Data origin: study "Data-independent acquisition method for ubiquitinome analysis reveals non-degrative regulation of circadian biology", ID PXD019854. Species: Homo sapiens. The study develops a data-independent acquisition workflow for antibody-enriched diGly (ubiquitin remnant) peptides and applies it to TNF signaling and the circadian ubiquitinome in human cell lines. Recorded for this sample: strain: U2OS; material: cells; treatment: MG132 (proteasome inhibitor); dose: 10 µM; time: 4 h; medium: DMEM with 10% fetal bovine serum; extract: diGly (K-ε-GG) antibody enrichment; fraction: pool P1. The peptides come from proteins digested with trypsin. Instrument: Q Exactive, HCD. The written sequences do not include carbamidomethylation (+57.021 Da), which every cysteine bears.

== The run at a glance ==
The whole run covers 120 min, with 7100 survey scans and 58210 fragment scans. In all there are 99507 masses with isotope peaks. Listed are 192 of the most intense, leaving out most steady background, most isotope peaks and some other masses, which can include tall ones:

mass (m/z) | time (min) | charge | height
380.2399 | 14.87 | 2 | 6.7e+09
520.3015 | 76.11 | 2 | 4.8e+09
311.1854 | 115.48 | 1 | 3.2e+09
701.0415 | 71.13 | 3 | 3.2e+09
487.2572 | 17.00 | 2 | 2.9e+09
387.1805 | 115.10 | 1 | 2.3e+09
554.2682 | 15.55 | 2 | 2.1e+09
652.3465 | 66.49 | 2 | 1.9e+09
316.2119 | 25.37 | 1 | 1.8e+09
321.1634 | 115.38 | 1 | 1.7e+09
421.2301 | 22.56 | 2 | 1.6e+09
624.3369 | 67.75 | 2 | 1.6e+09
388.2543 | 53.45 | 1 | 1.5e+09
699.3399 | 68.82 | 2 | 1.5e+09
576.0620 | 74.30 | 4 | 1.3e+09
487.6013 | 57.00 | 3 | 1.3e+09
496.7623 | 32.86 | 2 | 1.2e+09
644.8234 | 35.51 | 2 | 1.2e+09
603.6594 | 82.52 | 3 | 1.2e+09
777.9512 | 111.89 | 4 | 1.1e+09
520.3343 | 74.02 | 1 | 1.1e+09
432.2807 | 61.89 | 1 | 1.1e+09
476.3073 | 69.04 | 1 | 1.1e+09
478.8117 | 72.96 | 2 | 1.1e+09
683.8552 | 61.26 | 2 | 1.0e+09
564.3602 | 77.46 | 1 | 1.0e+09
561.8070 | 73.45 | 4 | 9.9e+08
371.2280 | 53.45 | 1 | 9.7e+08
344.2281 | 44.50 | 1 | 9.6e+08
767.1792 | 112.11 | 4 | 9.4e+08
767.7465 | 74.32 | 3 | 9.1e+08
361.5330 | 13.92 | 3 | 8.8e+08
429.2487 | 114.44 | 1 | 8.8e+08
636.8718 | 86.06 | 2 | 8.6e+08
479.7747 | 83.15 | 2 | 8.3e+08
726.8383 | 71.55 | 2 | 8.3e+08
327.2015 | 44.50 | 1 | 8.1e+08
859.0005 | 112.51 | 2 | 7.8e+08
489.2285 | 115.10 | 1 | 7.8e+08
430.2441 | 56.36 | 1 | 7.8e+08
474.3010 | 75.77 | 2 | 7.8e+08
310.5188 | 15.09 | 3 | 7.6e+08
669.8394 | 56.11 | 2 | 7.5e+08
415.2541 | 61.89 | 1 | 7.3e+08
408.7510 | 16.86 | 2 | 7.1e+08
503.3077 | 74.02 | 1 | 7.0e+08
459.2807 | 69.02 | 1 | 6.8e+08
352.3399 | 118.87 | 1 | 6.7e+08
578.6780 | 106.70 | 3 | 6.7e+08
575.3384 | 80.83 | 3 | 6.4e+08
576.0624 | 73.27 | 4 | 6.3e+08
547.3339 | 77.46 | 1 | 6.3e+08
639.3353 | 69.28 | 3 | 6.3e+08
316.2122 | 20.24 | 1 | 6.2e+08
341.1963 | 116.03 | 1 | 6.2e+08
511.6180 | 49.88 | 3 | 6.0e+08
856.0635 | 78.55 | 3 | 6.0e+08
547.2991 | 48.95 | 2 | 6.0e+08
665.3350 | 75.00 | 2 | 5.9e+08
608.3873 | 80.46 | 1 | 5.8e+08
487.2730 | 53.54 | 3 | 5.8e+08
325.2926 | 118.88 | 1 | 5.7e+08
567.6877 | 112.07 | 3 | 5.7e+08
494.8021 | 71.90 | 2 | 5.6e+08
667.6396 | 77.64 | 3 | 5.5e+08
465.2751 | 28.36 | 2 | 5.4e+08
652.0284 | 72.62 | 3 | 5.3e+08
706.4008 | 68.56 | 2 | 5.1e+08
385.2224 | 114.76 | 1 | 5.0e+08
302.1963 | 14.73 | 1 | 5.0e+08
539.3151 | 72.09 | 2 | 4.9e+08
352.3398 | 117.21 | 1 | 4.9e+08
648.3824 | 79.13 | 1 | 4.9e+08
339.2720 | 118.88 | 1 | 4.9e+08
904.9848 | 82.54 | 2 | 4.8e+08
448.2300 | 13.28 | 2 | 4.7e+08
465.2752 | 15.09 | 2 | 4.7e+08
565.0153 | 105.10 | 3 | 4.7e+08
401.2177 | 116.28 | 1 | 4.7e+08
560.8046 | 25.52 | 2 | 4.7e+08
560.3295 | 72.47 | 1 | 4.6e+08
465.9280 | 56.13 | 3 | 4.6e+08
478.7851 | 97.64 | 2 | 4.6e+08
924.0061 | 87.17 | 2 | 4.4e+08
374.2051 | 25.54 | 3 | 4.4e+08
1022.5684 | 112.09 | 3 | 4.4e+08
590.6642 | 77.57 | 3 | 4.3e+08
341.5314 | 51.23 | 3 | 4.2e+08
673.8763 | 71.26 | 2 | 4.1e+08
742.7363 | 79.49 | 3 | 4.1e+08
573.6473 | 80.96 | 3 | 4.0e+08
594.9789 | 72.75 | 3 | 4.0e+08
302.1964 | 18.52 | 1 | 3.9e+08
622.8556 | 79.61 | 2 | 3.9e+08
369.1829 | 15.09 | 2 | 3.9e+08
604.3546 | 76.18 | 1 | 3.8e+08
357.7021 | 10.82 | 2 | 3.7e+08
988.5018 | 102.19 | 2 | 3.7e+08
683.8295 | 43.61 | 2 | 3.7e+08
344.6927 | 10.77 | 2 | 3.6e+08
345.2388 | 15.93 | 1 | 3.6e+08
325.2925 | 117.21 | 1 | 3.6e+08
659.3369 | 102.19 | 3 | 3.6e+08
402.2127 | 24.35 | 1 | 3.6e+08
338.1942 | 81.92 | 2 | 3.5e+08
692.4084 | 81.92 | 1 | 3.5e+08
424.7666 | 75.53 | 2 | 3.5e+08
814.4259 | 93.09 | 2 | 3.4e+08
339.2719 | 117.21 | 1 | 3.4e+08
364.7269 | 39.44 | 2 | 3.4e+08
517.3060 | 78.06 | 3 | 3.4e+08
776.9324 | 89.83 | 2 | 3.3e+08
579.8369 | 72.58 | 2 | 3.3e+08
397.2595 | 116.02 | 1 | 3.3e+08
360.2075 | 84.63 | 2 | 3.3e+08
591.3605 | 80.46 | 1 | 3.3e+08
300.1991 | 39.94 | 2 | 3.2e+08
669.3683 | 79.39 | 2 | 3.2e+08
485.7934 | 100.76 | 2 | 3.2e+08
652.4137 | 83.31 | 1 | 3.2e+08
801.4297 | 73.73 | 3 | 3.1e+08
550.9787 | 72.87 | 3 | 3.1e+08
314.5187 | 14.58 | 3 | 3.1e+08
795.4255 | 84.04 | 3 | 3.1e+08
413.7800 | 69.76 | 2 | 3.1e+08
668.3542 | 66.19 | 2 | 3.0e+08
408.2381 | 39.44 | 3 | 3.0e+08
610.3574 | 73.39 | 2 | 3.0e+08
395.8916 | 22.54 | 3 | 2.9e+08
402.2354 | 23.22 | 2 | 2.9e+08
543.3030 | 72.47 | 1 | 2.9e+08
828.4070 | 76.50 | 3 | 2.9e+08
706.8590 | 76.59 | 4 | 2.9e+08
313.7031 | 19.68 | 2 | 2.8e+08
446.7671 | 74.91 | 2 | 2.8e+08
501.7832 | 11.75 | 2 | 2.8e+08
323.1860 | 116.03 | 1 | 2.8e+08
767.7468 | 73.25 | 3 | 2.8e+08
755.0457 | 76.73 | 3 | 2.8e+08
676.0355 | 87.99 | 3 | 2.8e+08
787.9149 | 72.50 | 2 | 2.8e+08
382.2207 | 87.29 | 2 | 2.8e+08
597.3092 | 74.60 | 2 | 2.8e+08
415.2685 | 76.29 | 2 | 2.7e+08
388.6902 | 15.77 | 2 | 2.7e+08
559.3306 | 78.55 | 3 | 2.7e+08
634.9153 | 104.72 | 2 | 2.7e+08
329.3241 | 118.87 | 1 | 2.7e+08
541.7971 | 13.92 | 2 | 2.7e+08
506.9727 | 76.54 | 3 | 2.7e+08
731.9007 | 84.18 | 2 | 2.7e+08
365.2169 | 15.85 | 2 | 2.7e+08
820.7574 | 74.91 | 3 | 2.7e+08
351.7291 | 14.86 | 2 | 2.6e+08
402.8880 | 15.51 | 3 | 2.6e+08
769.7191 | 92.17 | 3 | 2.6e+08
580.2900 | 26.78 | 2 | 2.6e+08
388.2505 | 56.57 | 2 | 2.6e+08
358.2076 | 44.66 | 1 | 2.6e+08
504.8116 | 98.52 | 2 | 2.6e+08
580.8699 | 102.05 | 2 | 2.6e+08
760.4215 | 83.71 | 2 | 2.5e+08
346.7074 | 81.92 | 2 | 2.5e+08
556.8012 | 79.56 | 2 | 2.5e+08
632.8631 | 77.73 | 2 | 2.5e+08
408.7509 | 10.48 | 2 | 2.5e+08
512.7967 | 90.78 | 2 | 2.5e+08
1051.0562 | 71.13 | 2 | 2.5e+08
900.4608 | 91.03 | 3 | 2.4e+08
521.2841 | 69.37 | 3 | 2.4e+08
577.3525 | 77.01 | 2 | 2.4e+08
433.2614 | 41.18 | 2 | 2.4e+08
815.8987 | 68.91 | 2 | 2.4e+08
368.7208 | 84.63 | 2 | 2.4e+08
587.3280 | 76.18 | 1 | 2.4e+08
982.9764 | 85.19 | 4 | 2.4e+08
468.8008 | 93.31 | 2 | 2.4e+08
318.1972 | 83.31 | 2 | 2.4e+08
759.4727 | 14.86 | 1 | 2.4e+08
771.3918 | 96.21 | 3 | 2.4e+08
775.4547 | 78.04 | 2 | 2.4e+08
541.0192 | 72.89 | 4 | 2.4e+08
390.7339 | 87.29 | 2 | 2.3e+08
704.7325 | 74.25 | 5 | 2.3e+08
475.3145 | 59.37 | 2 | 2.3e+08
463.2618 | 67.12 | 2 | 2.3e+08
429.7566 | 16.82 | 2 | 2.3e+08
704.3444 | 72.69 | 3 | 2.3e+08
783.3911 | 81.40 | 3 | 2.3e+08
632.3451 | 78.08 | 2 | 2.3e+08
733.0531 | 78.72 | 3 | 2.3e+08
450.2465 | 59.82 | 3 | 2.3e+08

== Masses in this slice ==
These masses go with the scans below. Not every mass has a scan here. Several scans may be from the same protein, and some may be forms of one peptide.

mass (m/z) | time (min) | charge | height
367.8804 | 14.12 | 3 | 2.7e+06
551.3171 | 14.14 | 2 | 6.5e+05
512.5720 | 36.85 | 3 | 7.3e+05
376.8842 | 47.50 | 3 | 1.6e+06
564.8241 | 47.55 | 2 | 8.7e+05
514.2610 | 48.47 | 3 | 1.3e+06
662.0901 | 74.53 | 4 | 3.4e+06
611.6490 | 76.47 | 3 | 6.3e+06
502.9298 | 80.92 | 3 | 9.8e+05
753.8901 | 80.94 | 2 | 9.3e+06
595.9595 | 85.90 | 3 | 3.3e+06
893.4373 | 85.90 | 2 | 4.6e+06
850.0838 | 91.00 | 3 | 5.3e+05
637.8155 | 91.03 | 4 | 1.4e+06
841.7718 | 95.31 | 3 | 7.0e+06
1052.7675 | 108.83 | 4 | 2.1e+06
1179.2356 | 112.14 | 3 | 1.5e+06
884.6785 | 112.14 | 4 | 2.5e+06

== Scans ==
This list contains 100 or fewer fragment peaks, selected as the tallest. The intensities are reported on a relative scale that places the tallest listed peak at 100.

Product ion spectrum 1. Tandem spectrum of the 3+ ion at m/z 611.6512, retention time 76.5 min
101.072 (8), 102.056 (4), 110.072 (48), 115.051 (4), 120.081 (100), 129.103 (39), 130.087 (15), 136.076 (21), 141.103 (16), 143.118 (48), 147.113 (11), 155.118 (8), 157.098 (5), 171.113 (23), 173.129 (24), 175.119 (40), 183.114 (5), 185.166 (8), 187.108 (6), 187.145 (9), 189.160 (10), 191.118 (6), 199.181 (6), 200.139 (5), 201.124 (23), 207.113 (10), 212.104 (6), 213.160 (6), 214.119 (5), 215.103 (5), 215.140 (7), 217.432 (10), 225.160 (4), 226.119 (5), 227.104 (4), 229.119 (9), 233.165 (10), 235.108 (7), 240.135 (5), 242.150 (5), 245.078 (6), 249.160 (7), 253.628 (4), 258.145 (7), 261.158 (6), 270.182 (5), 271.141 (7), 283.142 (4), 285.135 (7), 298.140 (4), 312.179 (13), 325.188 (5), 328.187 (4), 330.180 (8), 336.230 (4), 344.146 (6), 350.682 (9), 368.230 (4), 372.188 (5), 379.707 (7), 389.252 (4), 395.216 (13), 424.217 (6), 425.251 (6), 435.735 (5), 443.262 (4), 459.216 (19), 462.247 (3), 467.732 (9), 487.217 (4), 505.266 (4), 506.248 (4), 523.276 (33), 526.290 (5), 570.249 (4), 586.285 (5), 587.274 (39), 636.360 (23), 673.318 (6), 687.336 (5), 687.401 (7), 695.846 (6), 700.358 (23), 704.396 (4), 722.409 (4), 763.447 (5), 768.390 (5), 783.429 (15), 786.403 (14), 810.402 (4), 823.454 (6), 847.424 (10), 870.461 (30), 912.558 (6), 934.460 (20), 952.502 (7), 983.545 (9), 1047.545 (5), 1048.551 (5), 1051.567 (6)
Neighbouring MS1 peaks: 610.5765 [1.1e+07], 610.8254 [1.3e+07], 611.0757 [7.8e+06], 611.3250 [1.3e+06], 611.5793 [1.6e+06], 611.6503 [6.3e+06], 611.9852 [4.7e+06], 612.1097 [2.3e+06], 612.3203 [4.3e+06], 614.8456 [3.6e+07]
Interpreted peaks: 101.072 [immonium Q], 102.056 [immonium E], 110.072 [immonium H], 120.081 [immonium F], 173.129 [a2], 175.119 [y1], 183.114 [b2-H2O], 201.124 [b2], 312.179 [y2], 328.187 [DVL internal], 344.146 [EDV internal], 350.682 [y5^2], 395.216 [y3-CH4SO], 424.217 [y6^2], 425.251 [b3-H2O], 435.735 [y7-CH4SO^2], 443.262 [b3], 459.216 [y3], 467.732 [y7^2], 487.217 [K(gg)ED internal], 523.276 [y4-CH4SO], 570.249 [y4-NH3], 586.285 [K(gg)EDV internal], 587.274 [y4], 636.360 [y5-CH4SO], 687.336 [b5], 695.846 [y11^2], 700.358 [y5], 768.390 [b6-H2O], 783.429 [y6-CH4SO], 786.403 [b6], 847.424 [y6], 870.461 [y7-CH4SO], 934.460 [y7], 983.545 [y8-CH4SO], 1047.545 [y8], 1048.551 [y8 isotope]
Proposed sequence: LSK(gg)EDVLSFIQM(ox)HR [0.99]

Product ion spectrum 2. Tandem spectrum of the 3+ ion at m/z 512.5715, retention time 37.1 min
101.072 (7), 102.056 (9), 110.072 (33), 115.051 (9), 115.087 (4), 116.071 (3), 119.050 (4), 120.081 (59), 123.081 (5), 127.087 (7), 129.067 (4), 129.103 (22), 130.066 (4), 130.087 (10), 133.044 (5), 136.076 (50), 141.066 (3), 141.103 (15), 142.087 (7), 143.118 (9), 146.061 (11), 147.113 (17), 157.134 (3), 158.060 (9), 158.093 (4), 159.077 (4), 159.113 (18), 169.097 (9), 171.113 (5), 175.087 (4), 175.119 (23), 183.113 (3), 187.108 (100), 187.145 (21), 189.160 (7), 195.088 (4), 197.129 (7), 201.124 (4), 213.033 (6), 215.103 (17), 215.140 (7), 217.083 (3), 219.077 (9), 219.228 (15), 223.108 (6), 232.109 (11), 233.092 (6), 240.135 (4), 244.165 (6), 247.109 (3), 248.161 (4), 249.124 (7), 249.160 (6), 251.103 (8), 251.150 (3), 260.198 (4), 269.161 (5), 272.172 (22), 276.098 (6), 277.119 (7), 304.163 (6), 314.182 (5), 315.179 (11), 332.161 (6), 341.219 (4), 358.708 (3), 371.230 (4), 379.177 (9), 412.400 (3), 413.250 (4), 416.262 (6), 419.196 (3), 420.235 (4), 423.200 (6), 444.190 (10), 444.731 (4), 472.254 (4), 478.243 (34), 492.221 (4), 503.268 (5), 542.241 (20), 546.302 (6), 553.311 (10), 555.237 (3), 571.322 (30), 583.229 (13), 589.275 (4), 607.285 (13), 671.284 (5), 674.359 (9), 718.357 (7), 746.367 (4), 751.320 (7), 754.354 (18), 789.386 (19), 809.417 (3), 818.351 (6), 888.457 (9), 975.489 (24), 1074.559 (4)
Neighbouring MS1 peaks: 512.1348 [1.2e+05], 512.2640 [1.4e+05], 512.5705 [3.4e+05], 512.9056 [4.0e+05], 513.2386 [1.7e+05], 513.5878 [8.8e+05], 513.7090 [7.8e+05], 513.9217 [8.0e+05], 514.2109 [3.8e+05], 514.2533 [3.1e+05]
Interpreted peaks: 102.056 [immonium E], 120.081 [immonium F], 136.076 [immonium Y], 158.093 [y1-NH3], 175.119 [y1], 314.182 [b2], 315.179 [y3-CH4SO], 379.177 [y3], 472.254 [b4], 478.243 [y4-CH4SO], 542.241 [y4], 553.311 [b5-H2O], 571.322 [b5], 607.285 [y5-CH4SO], 671.284 [y5], 718.357 [b6], 754.354 [y6-CH4SO], 818.351 [y6]
Proposed sequence: K(gg)AGTVM(ox)FEYGM(ox)R [0.99]

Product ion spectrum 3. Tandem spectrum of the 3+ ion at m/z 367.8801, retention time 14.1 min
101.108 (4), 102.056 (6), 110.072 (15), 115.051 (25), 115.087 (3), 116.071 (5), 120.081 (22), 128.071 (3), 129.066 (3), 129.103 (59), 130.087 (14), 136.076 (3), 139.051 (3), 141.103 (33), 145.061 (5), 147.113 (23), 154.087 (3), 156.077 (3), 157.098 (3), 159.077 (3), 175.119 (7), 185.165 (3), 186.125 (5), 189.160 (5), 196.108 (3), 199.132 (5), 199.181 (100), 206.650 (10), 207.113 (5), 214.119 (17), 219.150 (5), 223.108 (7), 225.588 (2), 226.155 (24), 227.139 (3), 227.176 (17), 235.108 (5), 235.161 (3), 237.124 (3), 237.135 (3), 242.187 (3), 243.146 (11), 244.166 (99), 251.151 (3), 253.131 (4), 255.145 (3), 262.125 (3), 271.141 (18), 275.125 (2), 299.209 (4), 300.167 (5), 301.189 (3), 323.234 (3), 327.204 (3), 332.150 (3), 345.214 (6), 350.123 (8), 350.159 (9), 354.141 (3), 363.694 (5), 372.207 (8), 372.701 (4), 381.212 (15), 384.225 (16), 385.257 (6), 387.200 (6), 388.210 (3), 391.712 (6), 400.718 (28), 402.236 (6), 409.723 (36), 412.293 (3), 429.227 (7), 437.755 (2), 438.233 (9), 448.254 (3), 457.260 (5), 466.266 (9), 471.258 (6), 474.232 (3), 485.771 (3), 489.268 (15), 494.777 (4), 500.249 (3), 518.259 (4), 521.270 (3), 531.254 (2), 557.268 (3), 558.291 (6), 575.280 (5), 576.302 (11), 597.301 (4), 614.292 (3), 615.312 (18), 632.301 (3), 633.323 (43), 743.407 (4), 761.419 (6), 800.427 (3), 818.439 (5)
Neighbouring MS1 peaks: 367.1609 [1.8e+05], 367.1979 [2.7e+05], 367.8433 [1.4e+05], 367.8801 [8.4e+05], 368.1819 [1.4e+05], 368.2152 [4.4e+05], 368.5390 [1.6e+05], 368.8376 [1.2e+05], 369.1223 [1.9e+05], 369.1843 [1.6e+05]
Interpreted peaks: 101.108 [immonium K], 129.103 [y1-H2O], 130.087 [y1-NH3], 145.061 [GS internal], 147.113 [y1], 159.077 [GT internal], 199.181 [a2], 226.155 [b3-H2O^2], 227.139 [y2-NH3], 227.176 [b2], 235.161 [b3^2], 244.166 [y2], 300.167 [K(gg)G internal], 327.204 [y3-H2O], 345.214 [y3], 384.225 [y4-H2O], 387.200 [K(gg)GS internal], 402.236 [y4], 429.227 [y8-H2O^2], 438.233 [y8^2], 471.258 [y5-H2O], 474.232 [K(gg)GSS internal], 485.771 [y9-H2O^2], 489.268 [y5], 494.777 [y9^2], 558.291 [y6-H2O], 576.302 [y6], 615.312 [y7-H2O], 633.323 [y7]
Proposed sequence: IIK(gg)GSSGTPK [0.99]

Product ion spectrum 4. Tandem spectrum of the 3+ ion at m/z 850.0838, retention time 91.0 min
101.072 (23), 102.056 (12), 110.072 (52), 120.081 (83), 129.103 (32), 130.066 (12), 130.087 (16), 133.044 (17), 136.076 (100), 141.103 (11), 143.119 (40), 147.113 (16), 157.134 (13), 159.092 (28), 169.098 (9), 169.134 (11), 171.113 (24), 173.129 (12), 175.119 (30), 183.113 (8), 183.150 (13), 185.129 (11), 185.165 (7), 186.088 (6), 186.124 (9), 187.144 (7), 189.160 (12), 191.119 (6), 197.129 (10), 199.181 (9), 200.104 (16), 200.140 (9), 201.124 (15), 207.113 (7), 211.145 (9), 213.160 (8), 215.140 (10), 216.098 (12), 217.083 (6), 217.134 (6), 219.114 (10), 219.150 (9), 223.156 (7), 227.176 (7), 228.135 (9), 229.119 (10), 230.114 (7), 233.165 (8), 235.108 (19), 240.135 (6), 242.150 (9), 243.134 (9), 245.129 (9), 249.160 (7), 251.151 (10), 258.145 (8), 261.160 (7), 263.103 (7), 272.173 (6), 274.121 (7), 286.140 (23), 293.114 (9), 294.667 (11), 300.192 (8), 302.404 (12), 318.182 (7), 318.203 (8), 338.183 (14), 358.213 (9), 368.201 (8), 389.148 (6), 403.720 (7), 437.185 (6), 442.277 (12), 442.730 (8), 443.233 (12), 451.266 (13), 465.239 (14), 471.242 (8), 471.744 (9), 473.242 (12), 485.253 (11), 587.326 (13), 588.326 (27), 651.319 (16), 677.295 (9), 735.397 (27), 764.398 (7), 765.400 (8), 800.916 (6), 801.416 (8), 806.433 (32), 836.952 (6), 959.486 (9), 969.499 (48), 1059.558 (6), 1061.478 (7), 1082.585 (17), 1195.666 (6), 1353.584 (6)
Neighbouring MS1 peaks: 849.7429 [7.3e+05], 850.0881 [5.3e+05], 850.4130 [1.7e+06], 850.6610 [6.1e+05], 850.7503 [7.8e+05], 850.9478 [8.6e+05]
Interpreted peaks: 102.056 [immonium E], 110.072 [immonium H], 120.081 [immonium F], 136.076 [immonium Y], 143.119 [a2], 171.113 [b2], 175.119 [y1], 191.119 [AF-CO internal], 199.181 [LL-CO internal], 201.124 [DL-CO internal], 207.113 [YA-CO internal], 215.140 [EL-CO internal], 219.114 [AF internal], 223.156 [HI-CO internal], 227.176 [LL internal], 229.119 [DL internal], 235.108 [YA internal], 243.134 [EL internal], 251.151 [HI internal], 258.145 [a3], 286.140 [b3], 293.114 [YE internal], 294.667 [y4^2], 338.183 [y2], 368.201 [y5^2], 403.720 [y6^2], 451.266 [y3], 485.253 [y7^2], 588.326 [y4], 677.295 [b11^2], 735.397 [y5], 806.433 [y6], 969.499 [y7], 1061.478 [b9], 1082.585 [y8], 1195.666 [y9], 1353.584 [b11]
Proposed sequence: AVDLM(ox)THNYYELLYAFHIYR [0.99]

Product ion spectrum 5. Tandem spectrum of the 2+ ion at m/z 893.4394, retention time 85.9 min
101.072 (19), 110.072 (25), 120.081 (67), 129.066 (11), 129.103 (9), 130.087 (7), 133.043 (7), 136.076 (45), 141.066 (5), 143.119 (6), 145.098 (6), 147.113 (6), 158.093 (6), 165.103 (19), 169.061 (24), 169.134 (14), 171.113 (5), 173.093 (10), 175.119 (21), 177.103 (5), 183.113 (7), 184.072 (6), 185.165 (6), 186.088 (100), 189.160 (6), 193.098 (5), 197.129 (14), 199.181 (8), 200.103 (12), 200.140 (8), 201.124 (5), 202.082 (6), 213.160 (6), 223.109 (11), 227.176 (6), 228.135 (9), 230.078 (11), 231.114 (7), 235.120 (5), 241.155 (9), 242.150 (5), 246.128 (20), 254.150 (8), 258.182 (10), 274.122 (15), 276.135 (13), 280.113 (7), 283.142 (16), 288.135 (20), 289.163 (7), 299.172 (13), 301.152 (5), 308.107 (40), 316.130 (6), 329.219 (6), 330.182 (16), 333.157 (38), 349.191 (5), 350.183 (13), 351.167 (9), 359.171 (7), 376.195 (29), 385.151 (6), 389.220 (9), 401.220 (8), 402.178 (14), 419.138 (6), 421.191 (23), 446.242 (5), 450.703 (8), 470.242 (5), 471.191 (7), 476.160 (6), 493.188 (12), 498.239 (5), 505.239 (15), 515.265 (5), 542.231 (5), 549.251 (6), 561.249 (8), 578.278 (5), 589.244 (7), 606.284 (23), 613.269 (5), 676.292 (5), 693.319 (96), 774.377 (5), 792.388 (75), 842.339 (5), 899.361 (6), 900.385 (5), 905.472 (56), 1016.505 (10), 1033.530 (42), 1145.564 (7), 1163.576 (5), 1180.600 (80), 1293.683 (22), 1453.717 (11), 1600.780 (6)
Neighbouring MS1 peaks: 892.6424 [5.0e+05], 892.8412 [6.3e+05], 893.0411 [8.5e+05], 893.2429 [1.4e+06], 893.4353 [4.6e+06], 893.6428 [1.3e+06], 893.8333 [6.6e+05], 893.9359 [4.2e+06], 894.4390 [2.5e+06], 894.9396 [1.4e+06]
Interpreted peaks: 101.072 [immonium Q], 120.081 [immonium F], 133.043 [immonium C(cam)], 158.093 [a2], 169.061 [b2-NH3], 175.119 [y1], 184.072 [SN-H2O internal], 185.165 [LV-CO internal], 186.088 [b2], 202.082 [SN internal], 213.160 [LV internal], 242.150 [QL internal], 246.128 [CI-CO internal], 274.122 [CI internal], 276.135 [QF internal], 280.113 [FC-CO internal], 289.163 [y2], 308.107 [FC internal], 316.130 [b3-NH3], 333.157 [b3], 359.171 [y3-NH3], 376.195 [y3], 389.220 [IFQ internal], 421.191 [FCI internal], 476.160 [b4-NH3], 493.188 [b4], 505.239 [y4], 549.251 [QFCI internal], 589.244 [b5-NH3], 606.284 [y5], 676.292 [y6-NH3], 693.319 [y6], 774.377 [y7-H2O], 792.388 [y7], 905.472 [y8], 1016.505 [y9-NH3], 1033.530 [y9], 1293.683 [y11], 1453.717 [y12], 1600.780 [y13]
Proposed sequence: GQFCIFQLVSTESNR [0.90]

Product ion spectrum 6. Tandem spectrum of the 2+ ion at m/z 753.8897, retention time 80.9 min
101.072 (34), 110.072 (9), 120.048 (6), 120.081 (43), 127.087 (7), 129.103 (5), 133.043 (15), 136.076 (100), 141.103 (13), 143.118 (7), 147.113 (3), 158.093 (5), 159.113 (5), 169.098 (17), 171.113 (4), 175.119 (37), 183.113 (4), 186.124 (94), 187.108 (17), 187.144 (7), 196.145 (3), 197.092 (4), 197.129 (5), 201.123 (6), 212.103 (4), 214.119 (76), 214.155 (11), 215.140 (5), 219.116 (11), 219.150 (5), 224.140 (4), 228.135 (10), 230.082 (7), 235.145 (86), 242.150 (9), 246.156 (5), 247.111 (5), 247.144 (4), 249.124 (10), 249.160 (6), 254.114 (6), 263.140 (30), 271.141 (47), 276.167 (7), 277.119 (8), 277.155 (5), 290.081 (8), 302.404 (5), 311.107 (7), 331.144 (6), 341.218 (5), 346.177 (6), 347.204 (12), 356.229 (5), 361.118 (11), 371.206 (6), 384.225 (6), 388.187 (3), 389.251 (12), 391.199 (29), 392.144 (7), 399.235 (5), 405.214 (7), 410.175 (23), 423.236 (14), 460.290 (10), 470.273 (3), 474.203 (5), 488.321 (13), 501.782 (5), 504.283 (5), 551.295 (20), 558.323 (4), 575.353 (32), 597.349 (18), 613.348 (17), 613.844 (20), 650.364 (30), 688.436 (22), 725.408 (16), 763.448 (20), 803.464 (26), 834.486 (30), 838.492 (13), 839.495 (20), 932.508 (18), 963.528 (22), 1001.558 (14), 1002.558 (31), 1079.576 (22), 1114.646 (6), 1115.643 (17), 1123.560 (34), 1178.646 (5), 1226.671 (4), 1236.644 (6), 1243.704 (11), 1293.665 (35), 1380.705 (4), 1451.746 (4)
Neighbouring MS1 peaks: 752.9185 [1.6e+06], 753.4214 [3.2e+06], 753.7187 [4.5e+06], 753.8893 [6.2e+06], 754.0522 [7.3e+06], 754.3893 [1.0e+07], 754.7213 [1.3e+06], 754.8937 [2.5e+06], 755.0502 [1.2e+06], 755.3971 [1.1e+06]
Interpreted peaks: 101.072 [immonium Q], 120.081 [immonium F], 133.043 [immonium C(cam)], 158.093 [y1-NH3], 175.119 [y1], 186.124 [a2], 197.092 [b2-NH3], 214.119 [b2], 254.114 [b3-NH3], 271.141 [b3], 276.167 [y2], 331.144 [GLC internal], 341.218 [IVQ internal], 356.229 [a4], 361.118 [CEA internal], 384.225 [b4], 423.236 [y3], 474.203 [LCEA internal], 551.295 [y4], 650.364 [y5], 763.448 [y6], 834.486 [y7], 963.528 [y8], 1123.560 [y9], 1236.644 [y10], 1293.665 [y11]
Proposed sequence: NVGLCEAIVQFTR [0.99]

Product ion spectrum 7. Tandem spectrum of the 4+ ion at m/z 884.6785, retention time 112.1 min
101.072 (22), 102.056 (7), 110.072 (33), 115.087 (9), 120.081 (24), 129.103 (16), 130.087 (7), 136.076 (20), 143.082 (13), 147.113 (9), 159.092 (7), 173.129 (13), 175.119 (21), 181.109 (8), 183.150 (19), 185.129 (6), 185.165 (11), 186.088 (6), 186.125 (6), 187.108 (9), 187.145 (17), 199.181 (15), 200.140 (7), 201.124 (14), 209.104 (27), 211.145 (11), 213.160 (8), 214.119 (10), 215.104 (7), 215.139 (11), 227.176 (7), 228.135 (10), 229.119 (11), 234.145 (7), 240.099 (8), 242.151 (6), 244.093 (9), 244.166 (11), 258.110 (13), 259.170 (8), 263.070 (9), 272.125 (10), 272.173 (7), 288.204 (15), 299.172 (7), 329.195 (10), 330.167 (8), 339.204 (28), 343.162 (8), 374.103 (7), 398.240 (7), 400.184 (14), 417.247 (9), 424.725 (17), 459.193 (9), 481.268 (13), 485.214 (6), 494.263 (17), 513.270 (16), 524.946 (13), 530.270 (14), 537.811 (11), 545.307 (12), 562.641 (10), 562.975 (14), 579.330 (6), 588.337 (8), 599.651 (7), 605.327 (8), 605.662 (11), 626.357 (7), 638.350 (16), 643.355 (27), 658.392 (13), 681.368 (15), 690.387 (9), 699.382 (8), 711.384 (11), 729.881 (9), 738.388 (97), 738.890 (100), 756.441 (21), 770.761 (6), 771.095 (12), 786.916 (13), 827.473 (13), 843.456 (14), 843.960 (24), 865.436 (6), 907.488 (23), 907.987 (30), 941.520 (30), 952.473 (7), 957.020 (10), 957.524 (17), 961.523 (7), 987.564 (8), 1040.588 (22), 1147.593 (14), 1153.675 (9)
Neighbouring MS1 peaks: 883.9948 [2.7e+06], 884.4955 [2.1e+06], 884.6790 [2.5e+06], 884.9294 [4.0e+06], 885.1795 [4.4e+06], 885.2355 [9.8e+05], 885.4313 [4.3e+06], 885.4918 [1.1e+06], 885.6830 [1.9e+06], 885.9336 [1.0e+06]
Interpreted peaks: 101.072 [immonium Q], 102.056 [immonium E], 115.087 [a2], 143.082 [b2], 175.119 [y1], 272.125 [b3], 288.204 [y2], 400.184 [b4], 417.247 [y3], 513.270 [b5], 545.307 [y4], 626.357 [b6], 658.392 [y5], 987.564 [y7], 1147.593 [y8]
Proposed sequence: AAEQILEDM(ox)ITIDVENVMEDICSK(gg)LQEIR [0.50]; else AAEQILEDMITIDVENVM(ox)EDICSK(gg)LQEIR [0.40]

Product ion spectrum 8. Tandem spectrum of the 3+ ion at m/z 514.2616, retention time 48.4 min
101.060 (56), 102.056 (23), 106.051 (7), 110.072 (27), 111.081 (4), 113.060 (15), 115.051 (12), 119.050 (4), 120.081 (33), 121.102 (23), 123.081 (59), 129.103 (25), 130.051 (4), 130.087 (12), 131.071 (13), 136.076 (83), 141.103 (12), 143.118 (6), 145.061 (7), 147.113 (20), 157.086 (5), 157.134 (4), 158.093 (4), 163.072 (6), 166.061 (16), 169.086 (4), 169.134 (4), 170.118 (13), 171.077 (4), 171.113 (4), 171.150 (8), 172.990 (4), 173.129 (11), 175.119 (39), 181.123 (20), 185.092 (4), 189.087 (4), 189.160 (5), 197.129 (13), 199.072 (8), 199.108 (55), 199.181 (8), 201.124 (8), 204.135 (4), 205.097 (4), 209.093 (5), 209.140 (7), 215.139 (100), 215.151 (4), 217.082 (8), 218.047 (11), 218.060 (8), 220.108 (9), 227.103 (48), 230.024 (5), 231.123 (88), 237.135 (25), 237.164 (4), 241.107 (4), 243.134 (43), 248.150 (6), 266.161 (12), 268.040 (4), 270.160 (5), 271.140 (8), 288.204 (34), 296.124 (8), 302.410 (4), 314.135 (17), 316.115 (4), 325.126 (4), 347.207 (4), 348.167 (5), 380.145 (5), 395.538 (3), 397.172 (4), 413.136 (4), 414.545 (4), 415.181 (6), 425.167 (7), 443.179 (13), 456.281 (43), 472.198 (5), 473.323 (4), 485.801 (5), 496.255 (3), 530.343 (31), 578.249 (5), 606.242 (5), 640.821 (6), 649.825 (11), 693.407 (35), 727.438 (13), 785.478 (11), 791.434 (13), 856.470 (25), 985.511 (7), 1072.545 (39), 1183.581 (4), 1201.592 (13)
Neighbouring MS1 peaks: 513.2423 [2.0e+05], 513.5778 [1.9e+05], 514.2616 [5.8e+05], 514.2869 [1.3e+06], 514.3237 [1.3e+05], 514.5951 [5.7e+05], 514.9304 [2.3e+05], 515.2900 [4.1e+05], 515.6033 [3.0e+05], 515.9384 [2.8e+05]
Interpreted peaks: 102.056 [immonium E], 136.076 [immonium Y], 158.093 [y1-NH3], 175.119 [y1], 215.139 [a2], 243.134 [b2], 288.204 [y2], 296.124 [PES-H2O internal], 314.135 [PES internal], 347.207 [y4^2], 380.145 [SEY internal], 443.179 [EPES internal], 530.343 [y3], 606.242 [PESEY internal], 640.821 [y9-H2O^2], 649.825 [y9^2], 693.407 [y4], 856.470 [y5], 985.511 [y6], 1072.545 [y7], 1183.581 [y8-H2O], 1201.592 [y8]
Proposed sequence: LEPESEYYK(gg)LR [0.99]

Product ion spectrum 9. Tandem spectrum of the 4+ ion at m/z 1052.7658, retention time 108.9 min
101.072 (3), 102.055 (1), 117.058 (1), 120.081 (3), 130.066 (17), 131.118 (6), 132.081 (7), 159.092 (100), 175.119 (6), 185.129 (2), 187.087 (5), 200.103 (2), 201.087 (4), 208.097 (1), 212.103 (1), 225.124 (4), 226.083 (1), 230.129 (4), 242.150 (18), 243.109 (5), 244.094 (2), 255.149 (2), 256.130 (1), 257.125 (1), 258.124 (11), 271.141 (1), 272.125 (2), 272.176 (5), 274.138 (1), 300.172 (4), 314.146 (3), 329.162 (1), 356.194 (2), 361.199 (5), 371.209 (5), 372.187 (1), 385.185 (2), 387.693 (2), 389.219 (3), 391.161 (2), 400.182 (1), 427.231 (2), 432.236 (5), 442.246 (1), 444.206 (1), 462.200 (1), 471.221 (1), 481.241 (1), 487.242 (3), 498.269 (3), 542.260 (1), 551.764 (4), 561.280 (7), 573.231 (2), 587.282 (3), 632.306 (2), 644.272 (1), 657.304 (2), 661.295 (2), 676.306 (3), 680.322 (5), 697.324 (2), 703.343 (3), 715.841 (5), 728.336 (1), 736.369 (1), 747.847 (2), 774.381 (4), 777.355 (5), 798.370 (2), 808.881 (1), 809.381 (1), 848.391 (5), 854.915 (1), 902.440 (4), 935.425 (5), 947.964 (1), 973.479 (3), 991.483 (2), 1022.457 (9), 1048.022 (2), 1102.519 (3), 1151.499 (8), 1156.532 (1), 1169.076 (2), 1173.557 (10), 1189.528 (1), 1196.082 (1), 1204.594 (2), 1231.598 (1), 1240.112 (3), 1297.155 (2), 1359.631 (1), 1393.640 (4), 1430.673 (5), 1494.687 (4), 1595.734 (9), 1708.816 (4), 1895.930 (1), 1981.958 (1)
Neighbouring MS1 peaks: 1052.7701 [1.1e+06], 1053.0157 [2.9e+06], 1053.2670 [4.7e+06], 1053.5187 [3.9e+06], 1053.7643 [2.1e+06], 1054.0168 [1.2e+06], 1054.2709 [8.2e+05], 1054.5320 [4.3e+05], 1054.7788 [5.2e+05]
Interpreted peaks: 101.072 [immonium Q], 102.055 [immonium E], 120.081 [immonium F], 159.092 [immonium W], 175.119 [y1], 185.129 [LA internal], 200.103 [AQ internal], 201.087 [EA internal], 225.124 [b2-NH3], 226.083 [GGE-H2O internal], 230.129 [AW-CO internal], 242.150 [b2], 243.109 [NQ internal], 244.094 [GGE internal], 256.130 [SSV-H2O internal], 257.125 [AAN internal], 258.124 [AW internal], 271.141 [AAQ internal], 272.125 [EAA internal], 272.176 [WL-CO internal], 274.138 [SSV internal], 300.172 [WL internal], 314.146 [ANQ internal], 329.162 [AWA internal], 356.194 [NQL internal], 361.199 [y2], 371.209 [b3-H2O], 372.187 [K(gg)E internal], 385.185 [AANQ internal], 389.219 [b3], 391.161 [FGGE internal], 400.182 [EAAQ internal], 427.231 [ANQL internal], 432.236 [y3], 442.246 [AWLA internal], 444.206 [WAW internal], 561.280 [y4], 632.306 [b6], 676.306 [y5], 697.324 [y11^2], 703.343 [b7], 747.847 [y12^2], 774.381 [b8], 777.355 [y6], 798.370 [y13^2], 848.391 [y7], 854.915 [y14^2], 902.440 [b9], 935.425 [y8], 947.964 [y16^2], 973.479 [b10], 991.483 [y17^2], 1022.457 [y9], 1048.022 [y18^2], 1102.519 [b11], 1151.499 [y10], 1156.532 [b12-NH3], 1169.076 [y20^2], 1173.557 [b12], 1196.082 [y21-NH3^2], 1204.594 [y21^2], 1231.598 [y22-NH3^2], 1240.112 [y22^2], 1359.631 [b13], 1393.640 [y11], 1430.673 [b14], 1494.687 [y12], 1595.734 [y13], 1708.816 [y14], 1981.958 [y17]
Proposed sequence: LQFGGEAAQAEAWAWLAANQLSSVITTK(gg)ESSATDEAWR [0.99]

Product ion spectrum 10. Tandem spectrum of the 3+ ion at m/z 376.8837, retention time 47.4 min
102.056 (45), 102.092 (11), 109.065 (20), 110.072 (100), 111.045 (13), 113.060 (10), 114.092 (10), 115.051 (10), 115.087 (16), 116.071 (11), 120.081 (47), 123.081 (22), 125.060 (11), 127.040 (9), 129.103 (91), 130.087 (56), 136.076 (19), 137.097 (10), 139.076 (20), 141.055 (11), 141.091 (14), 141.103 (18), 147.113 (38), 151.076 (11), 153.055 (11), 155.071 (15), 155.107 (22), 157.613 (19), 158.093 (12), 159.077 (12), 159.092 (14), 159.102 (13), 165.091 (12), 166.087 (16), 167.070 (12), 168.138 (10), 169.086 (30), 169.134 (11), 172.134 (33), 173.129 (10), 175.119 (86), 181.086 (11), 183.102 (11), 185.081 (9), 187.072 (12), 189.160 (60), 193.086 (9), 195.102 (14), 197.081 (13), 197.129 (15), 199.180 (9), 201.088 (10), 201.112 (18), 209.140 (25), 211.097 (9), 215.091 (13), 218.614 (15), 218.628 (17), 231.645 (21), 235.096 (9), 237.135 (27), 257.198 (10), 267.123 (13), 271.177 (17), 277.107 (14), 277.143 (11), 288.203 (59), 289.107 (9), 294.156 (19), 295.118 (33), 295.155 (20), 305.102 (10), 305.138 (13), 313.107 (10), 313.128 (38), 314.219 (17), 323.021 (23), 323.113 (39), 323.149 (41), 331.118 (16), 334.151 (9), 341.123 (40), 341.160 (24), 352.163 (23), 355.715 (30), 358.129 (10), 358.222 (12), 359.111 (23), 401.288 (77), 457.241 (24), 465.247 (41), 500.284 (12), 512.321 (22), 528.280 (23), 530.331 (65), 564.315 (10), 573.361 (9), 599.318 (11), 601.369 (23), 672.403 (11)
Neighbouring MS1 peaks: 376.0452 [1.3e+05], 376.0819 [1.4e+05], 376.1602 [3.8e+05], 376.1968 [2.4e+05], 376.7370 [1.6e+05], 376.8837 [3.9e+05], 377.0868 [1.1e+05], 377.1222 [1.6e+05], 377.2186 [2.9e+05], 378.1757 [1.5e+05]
Interpreted peaks: 102.056 [immonium E], 158.093 [y1-NH3], 175.119 [y1], 271.177 [y2-NH3], 288.203 [y2], 314.219 [a2], 401.288 [y3], 457.241 [b3], 500.284 [a4], 512.321 [y4-H2O], 528.280 [b4], 530.331 [y4], 599.318 [b5], 601.369 [y5], 672.403 [y6]
Proposed sequence: K(gg)VDAAELLR [0.99]

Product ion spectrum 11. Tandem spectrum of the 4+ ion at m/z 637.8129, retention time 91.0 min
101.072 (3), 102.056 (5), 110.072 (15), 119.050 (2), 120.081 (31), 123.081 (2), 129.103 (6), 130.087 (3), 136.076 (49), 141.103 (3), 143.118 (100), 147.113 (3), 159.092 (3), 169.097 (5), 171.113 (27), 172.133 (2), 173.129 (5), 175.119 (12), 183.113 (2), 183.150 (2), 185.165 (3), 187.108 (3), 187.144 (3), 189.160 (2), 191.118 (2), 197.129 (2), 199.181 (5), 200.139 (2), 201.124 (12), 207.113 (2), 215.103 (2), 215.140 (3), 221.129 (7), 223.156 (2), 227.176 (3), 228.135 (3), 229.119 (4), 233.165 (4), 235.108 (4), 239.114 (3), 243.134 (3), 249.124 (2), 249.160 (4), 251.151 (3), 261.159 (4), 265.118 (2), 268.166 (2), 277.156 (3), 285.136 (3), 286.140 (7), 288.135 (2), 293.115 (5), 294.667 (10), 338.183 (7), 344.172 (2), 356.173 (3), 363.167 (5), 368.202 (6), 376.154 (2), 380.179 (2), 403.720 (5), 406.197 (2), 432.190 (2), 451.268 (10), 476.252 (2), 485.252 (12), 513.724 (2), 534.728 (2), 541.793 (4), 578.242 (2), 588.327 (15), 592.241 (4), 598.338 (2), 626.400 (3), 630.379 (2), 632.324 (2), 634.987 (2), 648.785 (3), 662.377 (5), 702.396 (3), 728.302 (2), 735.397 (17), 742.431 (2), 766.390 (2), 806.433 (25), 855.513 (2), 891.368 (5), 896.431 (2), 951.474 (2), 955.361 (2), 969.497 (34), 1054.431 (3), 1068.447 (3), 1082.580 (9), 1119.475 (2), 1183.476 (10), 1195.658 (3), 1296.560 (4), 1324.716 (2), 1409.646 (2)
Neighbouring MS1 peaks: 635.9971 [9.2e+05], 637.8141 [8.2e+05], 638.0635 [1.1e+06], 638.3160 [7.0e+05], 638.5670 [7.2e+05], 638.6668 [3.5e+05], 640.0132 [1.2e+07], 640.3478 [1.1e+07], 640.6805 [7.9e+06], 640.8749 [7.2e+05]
Same neutral mass as scan 4, at another charge and at about the same time. Recurring here: that scan's y5, y5^2, y6, y6^2, y7, y7^2, y8 and y9.
Interpreted peaks: 102.056 [immonium E], 110.072 [immonium H], 120.081 [immonium F], 136.076 [immonium Y], 143.118 [a2], 171.113 [b2], 175.119 [y1], 187.108 [VD-CO internal], 199.181 [LL-CO internal], 201.124 [DL-CO internal], 207.113 [YA-CO internal], 215.103 [VD internal], 215.140 [EL-CO internal], 223.156 [HI-CO internal], 227.176 [LL internal], 229.119 [DL internal], 235.108 [YA internal], 239.114 [TH internal], 243.134 [EL internal], 249.160 [LY-CO internal], 251.151 [HI internal], 265.118 [YE-CO internal], 277.156 [LY internal], 285.136 [FH internal], 286.140 [b3], 293.115 [YE internal], 294.667 [y4^2], 338.183 [y2], 356.173 [AFH internal], 368.202 [y5^2], 376.154 [DLM(ox) internal], 403.720 [y6^2], 406.197 [YEL internal], 451.268 [y3], 485.252 [y7^2], 541.793 [y8^2], 578.242 [HNYY internal], 588.327 [y4], 598.338 [y9^2], 735.397 [y5], 806.433 [y6], 951.474 [y14^2], 969.497 [y7], 1082.580 [y8], 1195.658 [y9], 1324.716 [y10]
Proposed sequence: AVDLM(ox)THNYYELLYAFHIYR [0.99]

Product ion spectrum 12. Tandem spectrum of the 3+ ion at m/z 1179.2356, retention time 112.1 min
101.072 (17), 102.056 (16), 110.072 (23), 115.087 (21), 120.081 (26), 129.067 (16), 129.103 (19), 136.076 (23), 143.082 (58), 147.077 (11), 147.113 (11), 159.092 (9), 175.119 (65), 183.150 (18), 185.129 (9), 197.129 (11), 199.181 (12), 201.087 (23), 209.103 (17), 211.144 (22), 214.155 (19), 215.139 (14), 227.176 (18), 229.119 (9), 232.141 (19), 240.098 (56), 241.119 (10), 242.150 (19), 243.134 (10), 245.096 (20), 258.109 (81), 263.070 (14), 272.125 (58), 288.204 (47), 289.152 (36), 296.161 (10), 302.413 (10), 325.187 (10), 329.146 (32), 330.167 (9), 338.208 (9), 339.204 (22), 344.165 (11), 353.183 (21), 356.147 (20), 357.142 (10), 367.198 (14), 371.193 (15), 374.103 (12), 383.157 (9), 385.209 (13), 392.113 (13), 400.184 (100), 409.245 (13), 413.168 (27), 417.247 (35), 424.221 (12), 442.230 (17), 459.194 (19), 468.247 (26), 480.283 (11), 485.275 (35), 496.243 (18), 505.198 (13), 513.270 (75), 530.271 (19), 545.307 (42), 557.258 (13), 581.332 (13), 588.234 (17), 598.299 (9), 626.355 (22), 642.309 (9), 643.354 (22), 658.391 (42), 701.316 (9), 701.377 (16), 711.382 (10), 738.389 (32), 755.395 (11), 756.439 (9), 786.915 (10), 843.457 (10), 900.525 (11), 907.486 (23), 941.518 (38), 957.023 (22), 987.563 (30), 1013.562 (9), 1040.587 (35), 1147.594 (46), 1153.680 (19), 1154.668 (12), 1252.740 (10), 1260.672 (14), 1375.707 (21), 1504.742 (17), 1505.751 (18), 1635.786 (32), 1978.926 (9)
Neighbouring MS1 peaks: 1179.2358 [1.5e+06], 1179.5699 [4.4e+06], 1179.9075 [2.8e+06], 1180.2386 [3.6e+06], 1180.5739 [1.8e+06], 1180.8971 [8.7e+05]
Interpreted peaks: 101.072 [immonium Q], 102.056 [immonium E], 115.087 [a2], 143.082 [b2], 175.119 [y1], 272.125 [b3], 288.204 [y2], 329.146 [AEQ internal], 330.167 [TID internal], 353.183 [EQI-H2O internal], 371.193 [EQI internal], 374.103 [EDM(ox)-H2O internal], 383.157 [b4-NH3], 392.113 [EDM(ox) internal], 400.184 [b4], 417.247 [y3], 442.230 [AEQI internal], 485.275 [y7-H2O^2], 496.243 [b5-NH3], 505.198 [LEDM(ox) internal], 513.270 [b5], 545.307 [y4], 626.355 [b6], 658.391 [y5], 755.395 [b7], 900.525 [y6], 987.563 [y7], 1147.594 [y8], 1260.672 [y9], 1375.707 [y10], 1504.742 [y11], 1505.751 [y11 isotope], 1635.786 [y12]
Proposed sequence: AAEQILEDM(ox)ITIDVENVMEDICSK(gg)LQEIR [0.95]

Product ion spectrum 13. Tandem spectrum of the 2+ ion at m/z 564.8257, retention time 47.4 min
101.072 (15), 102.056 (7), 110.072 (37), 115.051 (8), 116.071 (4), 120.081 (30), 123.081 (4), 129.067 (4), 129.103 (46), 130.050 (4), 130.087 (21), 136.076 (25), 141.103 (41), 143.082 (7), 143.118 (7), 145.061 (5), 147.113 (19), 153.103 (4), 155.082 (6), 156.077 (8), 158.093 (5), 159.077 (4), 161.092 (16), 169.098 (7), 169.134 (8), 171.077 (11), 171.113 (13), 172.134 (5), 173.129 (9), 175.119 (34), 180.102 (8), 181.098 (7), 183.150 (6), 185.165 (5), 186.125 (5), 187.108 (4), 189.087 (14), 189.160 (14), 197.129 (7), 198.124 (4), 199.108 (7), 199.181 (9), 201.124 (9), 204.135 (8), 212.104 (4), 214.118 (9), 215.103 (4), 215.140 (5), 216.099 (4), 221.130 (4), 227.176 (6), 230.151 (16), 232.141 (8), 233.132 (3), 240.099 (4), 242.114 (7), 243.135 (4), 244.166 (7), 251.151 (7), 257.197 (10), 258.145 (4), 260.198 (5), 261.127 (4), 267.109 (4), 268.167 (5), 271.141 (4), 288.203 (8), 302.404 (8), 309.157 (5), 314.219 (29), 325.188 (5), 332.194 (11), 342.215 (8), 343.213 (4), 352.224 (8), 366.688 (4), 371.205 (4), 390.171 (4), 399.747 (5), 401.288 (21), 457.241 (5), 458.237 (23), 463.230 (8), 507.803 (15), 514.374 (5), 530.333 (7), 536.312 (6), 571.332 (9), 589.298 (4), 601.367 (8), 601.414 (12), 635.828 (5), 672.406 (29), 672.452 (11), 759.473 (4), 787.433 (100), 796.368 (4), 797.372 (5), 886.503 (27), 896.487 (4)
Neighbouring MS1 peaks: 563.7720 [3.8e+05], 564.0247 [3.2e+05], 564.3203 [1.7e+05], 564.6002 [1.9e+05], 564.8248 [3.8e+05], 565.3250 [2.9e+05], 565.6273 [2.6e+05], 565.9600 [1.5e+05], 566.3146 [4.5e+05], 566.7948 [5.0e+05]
The same neutral mass as scan 10, at another charge and at about the same time. The peaks in common include that scan's b3, y1, y2, y3, y4, y5 and y6.
Interpreted peaks: 102.056 [immonium E], 158.093 [y1-NH3], 175.119 [y1], 288.203 [y2], 314.219 [a2], 325.188 [b2-NH3], 342.215 [b2], 401.288 [y3], 457.241 [b3], 530.333 [y4], 601.367 [y5], 672.406 [y6], 787.433 [y7], 886.503 [y8]
Proposed sequence: K(gg)VDAAELLR [0.99]

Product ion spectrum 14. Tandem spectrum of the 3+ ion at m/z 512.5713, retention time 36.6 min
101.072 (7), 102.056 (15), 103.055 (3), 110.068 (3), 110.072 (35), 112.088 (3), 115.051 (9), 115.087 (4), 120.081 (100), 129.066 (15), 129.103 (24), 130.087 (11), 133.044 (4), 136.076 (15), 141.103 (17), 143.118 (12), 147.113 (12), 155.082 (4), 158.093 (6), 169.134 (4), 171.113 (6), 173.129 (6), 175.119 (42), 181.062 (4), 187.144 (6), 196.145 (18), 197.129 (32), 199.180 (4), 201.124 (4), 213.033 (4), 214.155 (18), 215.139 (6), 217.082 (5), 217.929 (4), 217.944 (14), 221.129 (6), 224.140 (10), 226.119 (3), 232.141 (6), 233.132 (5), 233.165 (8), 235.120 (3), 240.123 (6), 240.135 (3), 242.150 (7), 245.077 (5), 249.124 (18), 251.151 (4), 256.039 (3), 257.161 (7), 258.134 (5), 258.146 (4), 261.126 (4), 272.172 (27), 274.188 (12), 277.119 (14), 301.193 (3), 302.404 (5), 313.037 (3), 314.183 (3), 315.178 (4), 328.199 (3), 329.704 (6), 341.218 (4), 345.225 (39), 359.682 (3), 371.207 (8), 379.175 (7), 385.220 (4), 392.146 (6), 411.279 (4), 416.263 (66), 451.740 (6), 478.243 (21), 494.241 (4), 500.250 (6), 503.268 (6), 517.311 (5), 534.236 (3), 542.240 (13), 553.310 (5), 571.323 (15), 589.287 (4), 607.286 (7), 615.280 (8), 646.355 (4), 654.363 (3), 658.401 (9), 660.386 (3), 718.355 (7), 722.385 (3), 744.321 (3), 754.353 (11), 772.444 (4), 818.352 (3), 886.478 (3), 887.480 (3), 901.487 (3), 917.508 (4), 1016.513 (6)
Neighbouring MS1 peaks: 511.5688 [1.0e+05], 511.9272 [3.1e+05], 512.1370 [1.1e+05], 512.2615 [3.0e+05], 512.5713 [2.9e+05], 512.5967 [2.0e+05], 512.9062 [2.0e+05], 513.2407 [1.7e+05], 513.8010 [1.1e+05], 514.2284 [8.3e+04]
Same precursor as scan 2. Shared peaks include that scan's b2, b5, b6, y1, y3, y4 and y6.
Interpreted peaks: 102.056 [immonium E], 112.088 [immonium R-NH3], 120.081 [immonium F], 136.076 [immonium Y], 158.093 [y1-NH3], 175.119 [y1], 240.135 [GTV-H2O internal], 258.146 [GTV internal], 314.183 [b2], 315.178 [y3-CH4SO], 359.682 [b6^2], 371.207 [b3], 379.175 [y3], 478.243 [y4-CH4SO], 542.240 [y4], 553.310 [b5-H2O], 571.323 [b5], 607.286 [y5-CH4SO], 654.363 [b6-CH4SO], 718.355 [b6], 754.353 [y6-CH4SO], 818.352 [y6]
Proposed sequence: K(gg)AGTVM(ox)FEYGM(ox)R [0.99]

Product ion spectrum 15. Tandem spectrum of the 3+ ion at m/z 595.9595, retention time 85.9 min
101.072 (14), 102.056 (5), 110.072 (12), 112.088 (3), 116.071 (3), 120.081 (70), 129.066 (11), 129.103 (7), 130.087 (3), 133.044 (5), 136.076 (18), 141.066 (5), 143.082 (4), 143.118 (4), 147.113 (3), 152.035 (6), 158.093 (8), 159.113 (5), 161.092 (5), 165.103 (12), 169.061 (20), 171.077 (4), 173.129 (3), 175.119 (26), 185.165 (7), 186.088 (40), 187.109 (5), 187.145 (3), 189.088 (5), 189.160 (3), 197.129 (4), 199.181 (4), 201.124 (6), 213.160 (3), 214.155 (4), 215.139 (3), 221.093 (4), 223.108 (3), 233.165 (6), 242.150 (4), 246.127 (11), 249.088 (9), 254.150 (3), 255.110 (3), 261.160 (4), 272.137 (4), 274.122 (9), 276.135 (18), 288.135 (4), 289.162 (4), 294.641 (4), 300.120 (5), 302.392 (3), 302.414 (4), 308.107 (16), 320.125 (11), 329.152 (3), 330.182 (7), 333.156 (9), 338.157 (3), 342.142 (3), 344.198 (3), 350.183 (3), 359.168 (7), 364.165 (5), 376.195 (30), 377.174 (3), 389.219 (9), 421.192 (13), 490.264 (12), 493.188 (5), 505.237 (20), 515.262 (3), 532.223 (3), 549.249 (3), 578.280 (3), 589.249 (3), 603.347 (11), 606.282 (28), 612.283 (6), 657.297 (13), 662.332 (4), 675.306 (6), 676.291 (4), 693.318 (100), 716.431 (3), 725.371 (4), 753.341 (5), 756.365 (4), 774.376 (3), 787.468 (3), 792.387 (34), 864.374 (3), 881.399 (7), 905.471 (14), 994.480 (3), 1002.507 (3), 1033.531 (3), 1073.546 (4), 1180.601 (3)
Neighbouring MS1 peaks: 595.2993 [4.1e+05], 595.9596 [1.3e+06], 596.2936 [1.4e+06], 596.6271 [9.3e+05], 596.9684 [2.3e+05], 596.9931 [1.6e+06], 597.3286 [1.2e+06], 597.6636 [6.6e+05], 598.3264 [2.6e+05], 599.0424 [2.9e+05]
The same neutral mass as scan 5, in a different charge state and at about the same time. Recurring here: scan 5's y1, y2, y3, y4, y6, y7, y8 and y9.
Interpreted peaks: 101.072 [immonium Q], 102.056 [immonium E], 112.088 [immonium R-NH3], 120.081 [immonium F], 133.044 [immonium C(cam)], 158.093 [a2], 159.113 [VS-CO internal], 161.092 [ST-CO internal], 169.061 [b2-NH3], 171.077 [ST-H2O internal], 175.119 [y1], 185.165 [LV-CO internal], 186.088 [b2], 187.109 [VS internal], 189.088 [ST internal], 213.160 [LV internal], 214.155 [QL-CO internal], 233.165 [IF-CO internal], 242.150 [QL internal], 246.127 [CI-CO internal], 261.160 [IF internal], 272.137 [y2-NH3], 274.122 [CI internal], 276.135 [QF internal], 289.162 [y2], 294.641 [y5-H2O^2], 308.107 [FC internal], 333.156 [b3], 338.157 [y6-H2O^2], 359.168 [y3-NH3], 376.195 [y3], 389.219 [IFQ internal], 421.192 [FCI internal], 493.188 [b4], 505.237 [y4], 549.249 [QFCI internal], 589.249 [b5-NH3], 675.306 [y6-H2O], 676.291 [y6-NH3], 693.318 [y6], 753.341 [b6], 774.376 [y7-H2O], 792.387 [y7], 864.374 [b7-NH3], 881.399 [b7], 905.471 [y8], 994.480 [b8], 1033.531 [y9]
Proposed sequence: GQFCIFQLVSTESNR [0.99]

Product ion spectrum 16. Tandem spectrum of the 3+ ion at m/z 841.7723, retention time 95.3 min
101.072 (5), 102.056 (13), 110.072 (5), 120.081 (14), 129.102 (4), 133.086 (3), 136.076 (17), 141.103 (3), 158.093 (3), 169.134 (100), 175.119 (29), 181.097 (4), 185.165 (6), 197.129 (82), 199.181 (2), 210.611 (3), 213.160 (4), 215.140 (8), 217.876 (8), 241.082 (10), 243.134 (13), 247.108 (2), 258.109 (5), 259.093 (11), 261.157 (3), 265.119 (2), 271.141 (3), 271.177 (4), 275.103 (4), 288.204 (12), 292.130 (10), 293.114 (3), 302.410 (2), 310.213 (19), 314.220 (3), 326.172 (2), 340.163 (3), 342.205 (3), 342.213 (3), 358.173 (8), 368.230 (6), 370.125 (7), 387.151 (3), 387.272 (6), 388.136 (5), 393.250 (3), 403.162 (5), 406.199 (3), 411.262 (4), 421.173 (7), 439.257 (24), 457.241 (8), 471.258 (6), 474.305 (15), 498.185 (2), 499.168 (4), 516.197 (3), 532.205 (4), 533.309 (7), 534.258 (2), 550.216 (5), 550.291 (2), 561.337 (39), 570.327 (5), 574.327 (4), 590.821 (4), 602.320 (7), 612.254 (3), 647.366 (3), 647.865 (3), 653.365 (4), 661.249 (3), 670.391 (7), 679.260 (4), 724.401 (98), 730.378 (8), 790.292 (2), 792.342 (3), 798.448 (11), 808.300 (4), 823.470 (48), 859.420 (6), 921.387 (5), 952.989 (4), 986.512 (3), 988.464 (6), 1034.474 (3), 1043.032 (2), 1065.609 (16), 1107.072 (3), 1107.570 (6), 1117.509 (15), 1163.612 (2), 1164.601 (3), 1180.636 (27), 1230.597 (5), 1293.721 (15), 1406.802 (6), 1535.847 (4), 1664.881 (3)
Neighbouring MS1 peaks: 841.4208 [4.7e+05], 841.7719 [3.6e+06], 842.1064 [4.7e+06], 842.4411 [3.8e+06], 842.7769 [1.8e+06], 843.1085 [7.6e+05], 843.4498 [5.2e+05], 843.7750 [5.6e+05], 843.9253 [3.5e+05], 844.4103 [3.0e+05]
Interpreted peaks: 101.072 [immonium Q], 102.056 [immonium E], 136.076 [immonium Y], 158.093 [y1-NH3], 169.134 [a2], 175.119 [y1], 185.165 [VI-CO internal], 197.129 [b2], 213.160 [VI internal], 215.140 [IE-CO internal], 241.082 [EE-H2O internal], 243.134 [IE internal], 258.109 [QE internal], 259.093 [EE internal], 265.119 [EY-CO internal], 271.177 [y2-NH3], 275.103 [EY-H2O internal], 288.204 [y2], 292.130 [YQ internal], 293.114 [EY internal], 310.213 [b3], 314.220 [K(gg)V-CO internal], 342.205 [VIE internal], 342.213 [K(gg)V internal], 358.173 [DK(gg) internal], 370.125 [EEE-H2O internal], 387.151 [QEE internal], 387.272 [y3], 388.136 [EEE internal], 403.162 [EYQ-H2O internal], 406.199 [IEY internal], 411.262 [a4], 421.173 [EYQ internal], 439.257 [b4], 457.241 [DK(gg)V internal], 471.258 [LDK(gg) internal], 474.305 [y4], 516.197 [QEEE internal], 533.309 [y8^2], 534.258 [IEYQ internal], 550.216 [EYQE internal], 561.337 [y5], 570.327 [LDK(gg)V internal], 574.327 [a5], 590.821 [y9^2], 602.320 [b5], 647.366 [y10^2], 647.865 [y10^2 isotope], 724.401 [y6], 730.378 [b6], 823.470 [y7], 859.420 [b7], 952.989 [y15-NH3^2], 988.464 [b8], 1043.032 [y16^2], 1065.609 [y8], 1117.509 [b9], 1163.612 [y9-NH3], 1180.636 [y9], 1230.597 [b10], 1293.721 [y10], 1406.802 [y11], 1535.847 [y12], 1664.881 [y13]
Proposed sequence: PVIEYQEEELLDK(gg)VYSSVLR [0.99]

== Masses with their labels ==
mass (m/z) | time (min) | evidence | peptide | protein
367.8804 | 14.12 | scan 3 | IIK(gg)GSSGTPK | CMTR1
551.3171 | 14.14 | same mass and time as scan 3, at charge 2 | IIK(gg)GSSGTPK | CMTR1
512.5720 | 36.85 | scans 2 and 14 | K(gg)AGTVM(ox)FEYGM(ox)R | NUP160
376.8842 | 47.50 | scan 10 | K(gg)VDAAELLR | NUP160
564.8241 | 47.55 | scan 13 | K(gg)VDAAELLR | NUP160
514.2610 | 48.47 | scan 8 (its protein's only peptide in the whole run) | LEPESEYYK(gg)LR | ANGPTL2 (rests on one peptide)
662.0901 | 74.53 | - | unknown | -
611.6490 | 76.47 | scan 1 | LSK(gg)EDVLSFIQM(ox)HR | CMTR1
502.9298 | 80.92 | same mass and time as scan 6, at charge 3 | NVGLCEAIVQFTR | CCZ1
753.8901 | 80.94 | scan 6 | NVGLCEAIVQFTR | CCZ1
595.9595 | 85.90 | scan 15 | GQFCIFQLVSTESNR | NUP160
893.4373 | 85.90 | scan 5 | GQFCIFQLVSTESNR | NUP160
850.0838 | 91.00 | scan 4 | AVDLM(ox)THNYYELLYAFHIYR | NUP160
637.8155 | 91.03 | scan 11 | AVDLM(ox)THNYYELLYAFHIYR | NUP160
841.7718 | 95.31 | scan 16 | PVIEYQEEELLDK(gg)VYSSVLR | CCZ1
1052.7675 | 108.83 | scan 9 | LQFGGEAAQAEAWAWLAANQLSSVITTK(gg)ESSATDEAWR | NUP160
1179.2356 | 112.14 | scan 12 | AAEQILEDM(ox)ITIDVENVMEDICSK(gg)LQEIR | NUP160
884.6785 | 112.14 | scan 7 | AAEQILEDM(ox)ITIDVENVMEDICSK(gg)LQEIR (site uncertain) | NUP160

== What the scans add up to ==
- Scans 1 and 3: 2 peptides of Cap-specific mRNA (nucleoside-2'-O-)-methyltransferase 1 (CMTR1, Q8N1G2). These scans cover residues 723-732 and 821-834 of its 835 residues.
- Scans 2, 4, 5, 7, 9, 10, 11, 12, 13, 14 and 15: 6 peptides of Nuclear pore complex protein Nup160 (NUP160, Q12769). These scans cover residues 366-380, 638-666, 1072-1091, 1096-1107, 1253-1290 and 1331-1339 of its 1436 residues.
- Scans 6 and 16: 2 peptides of Vacuolar fusion protein CCZ1 homolog (CCZ1, P86791). These scans cover residues 61-73 and 120-139 of its 482 residues.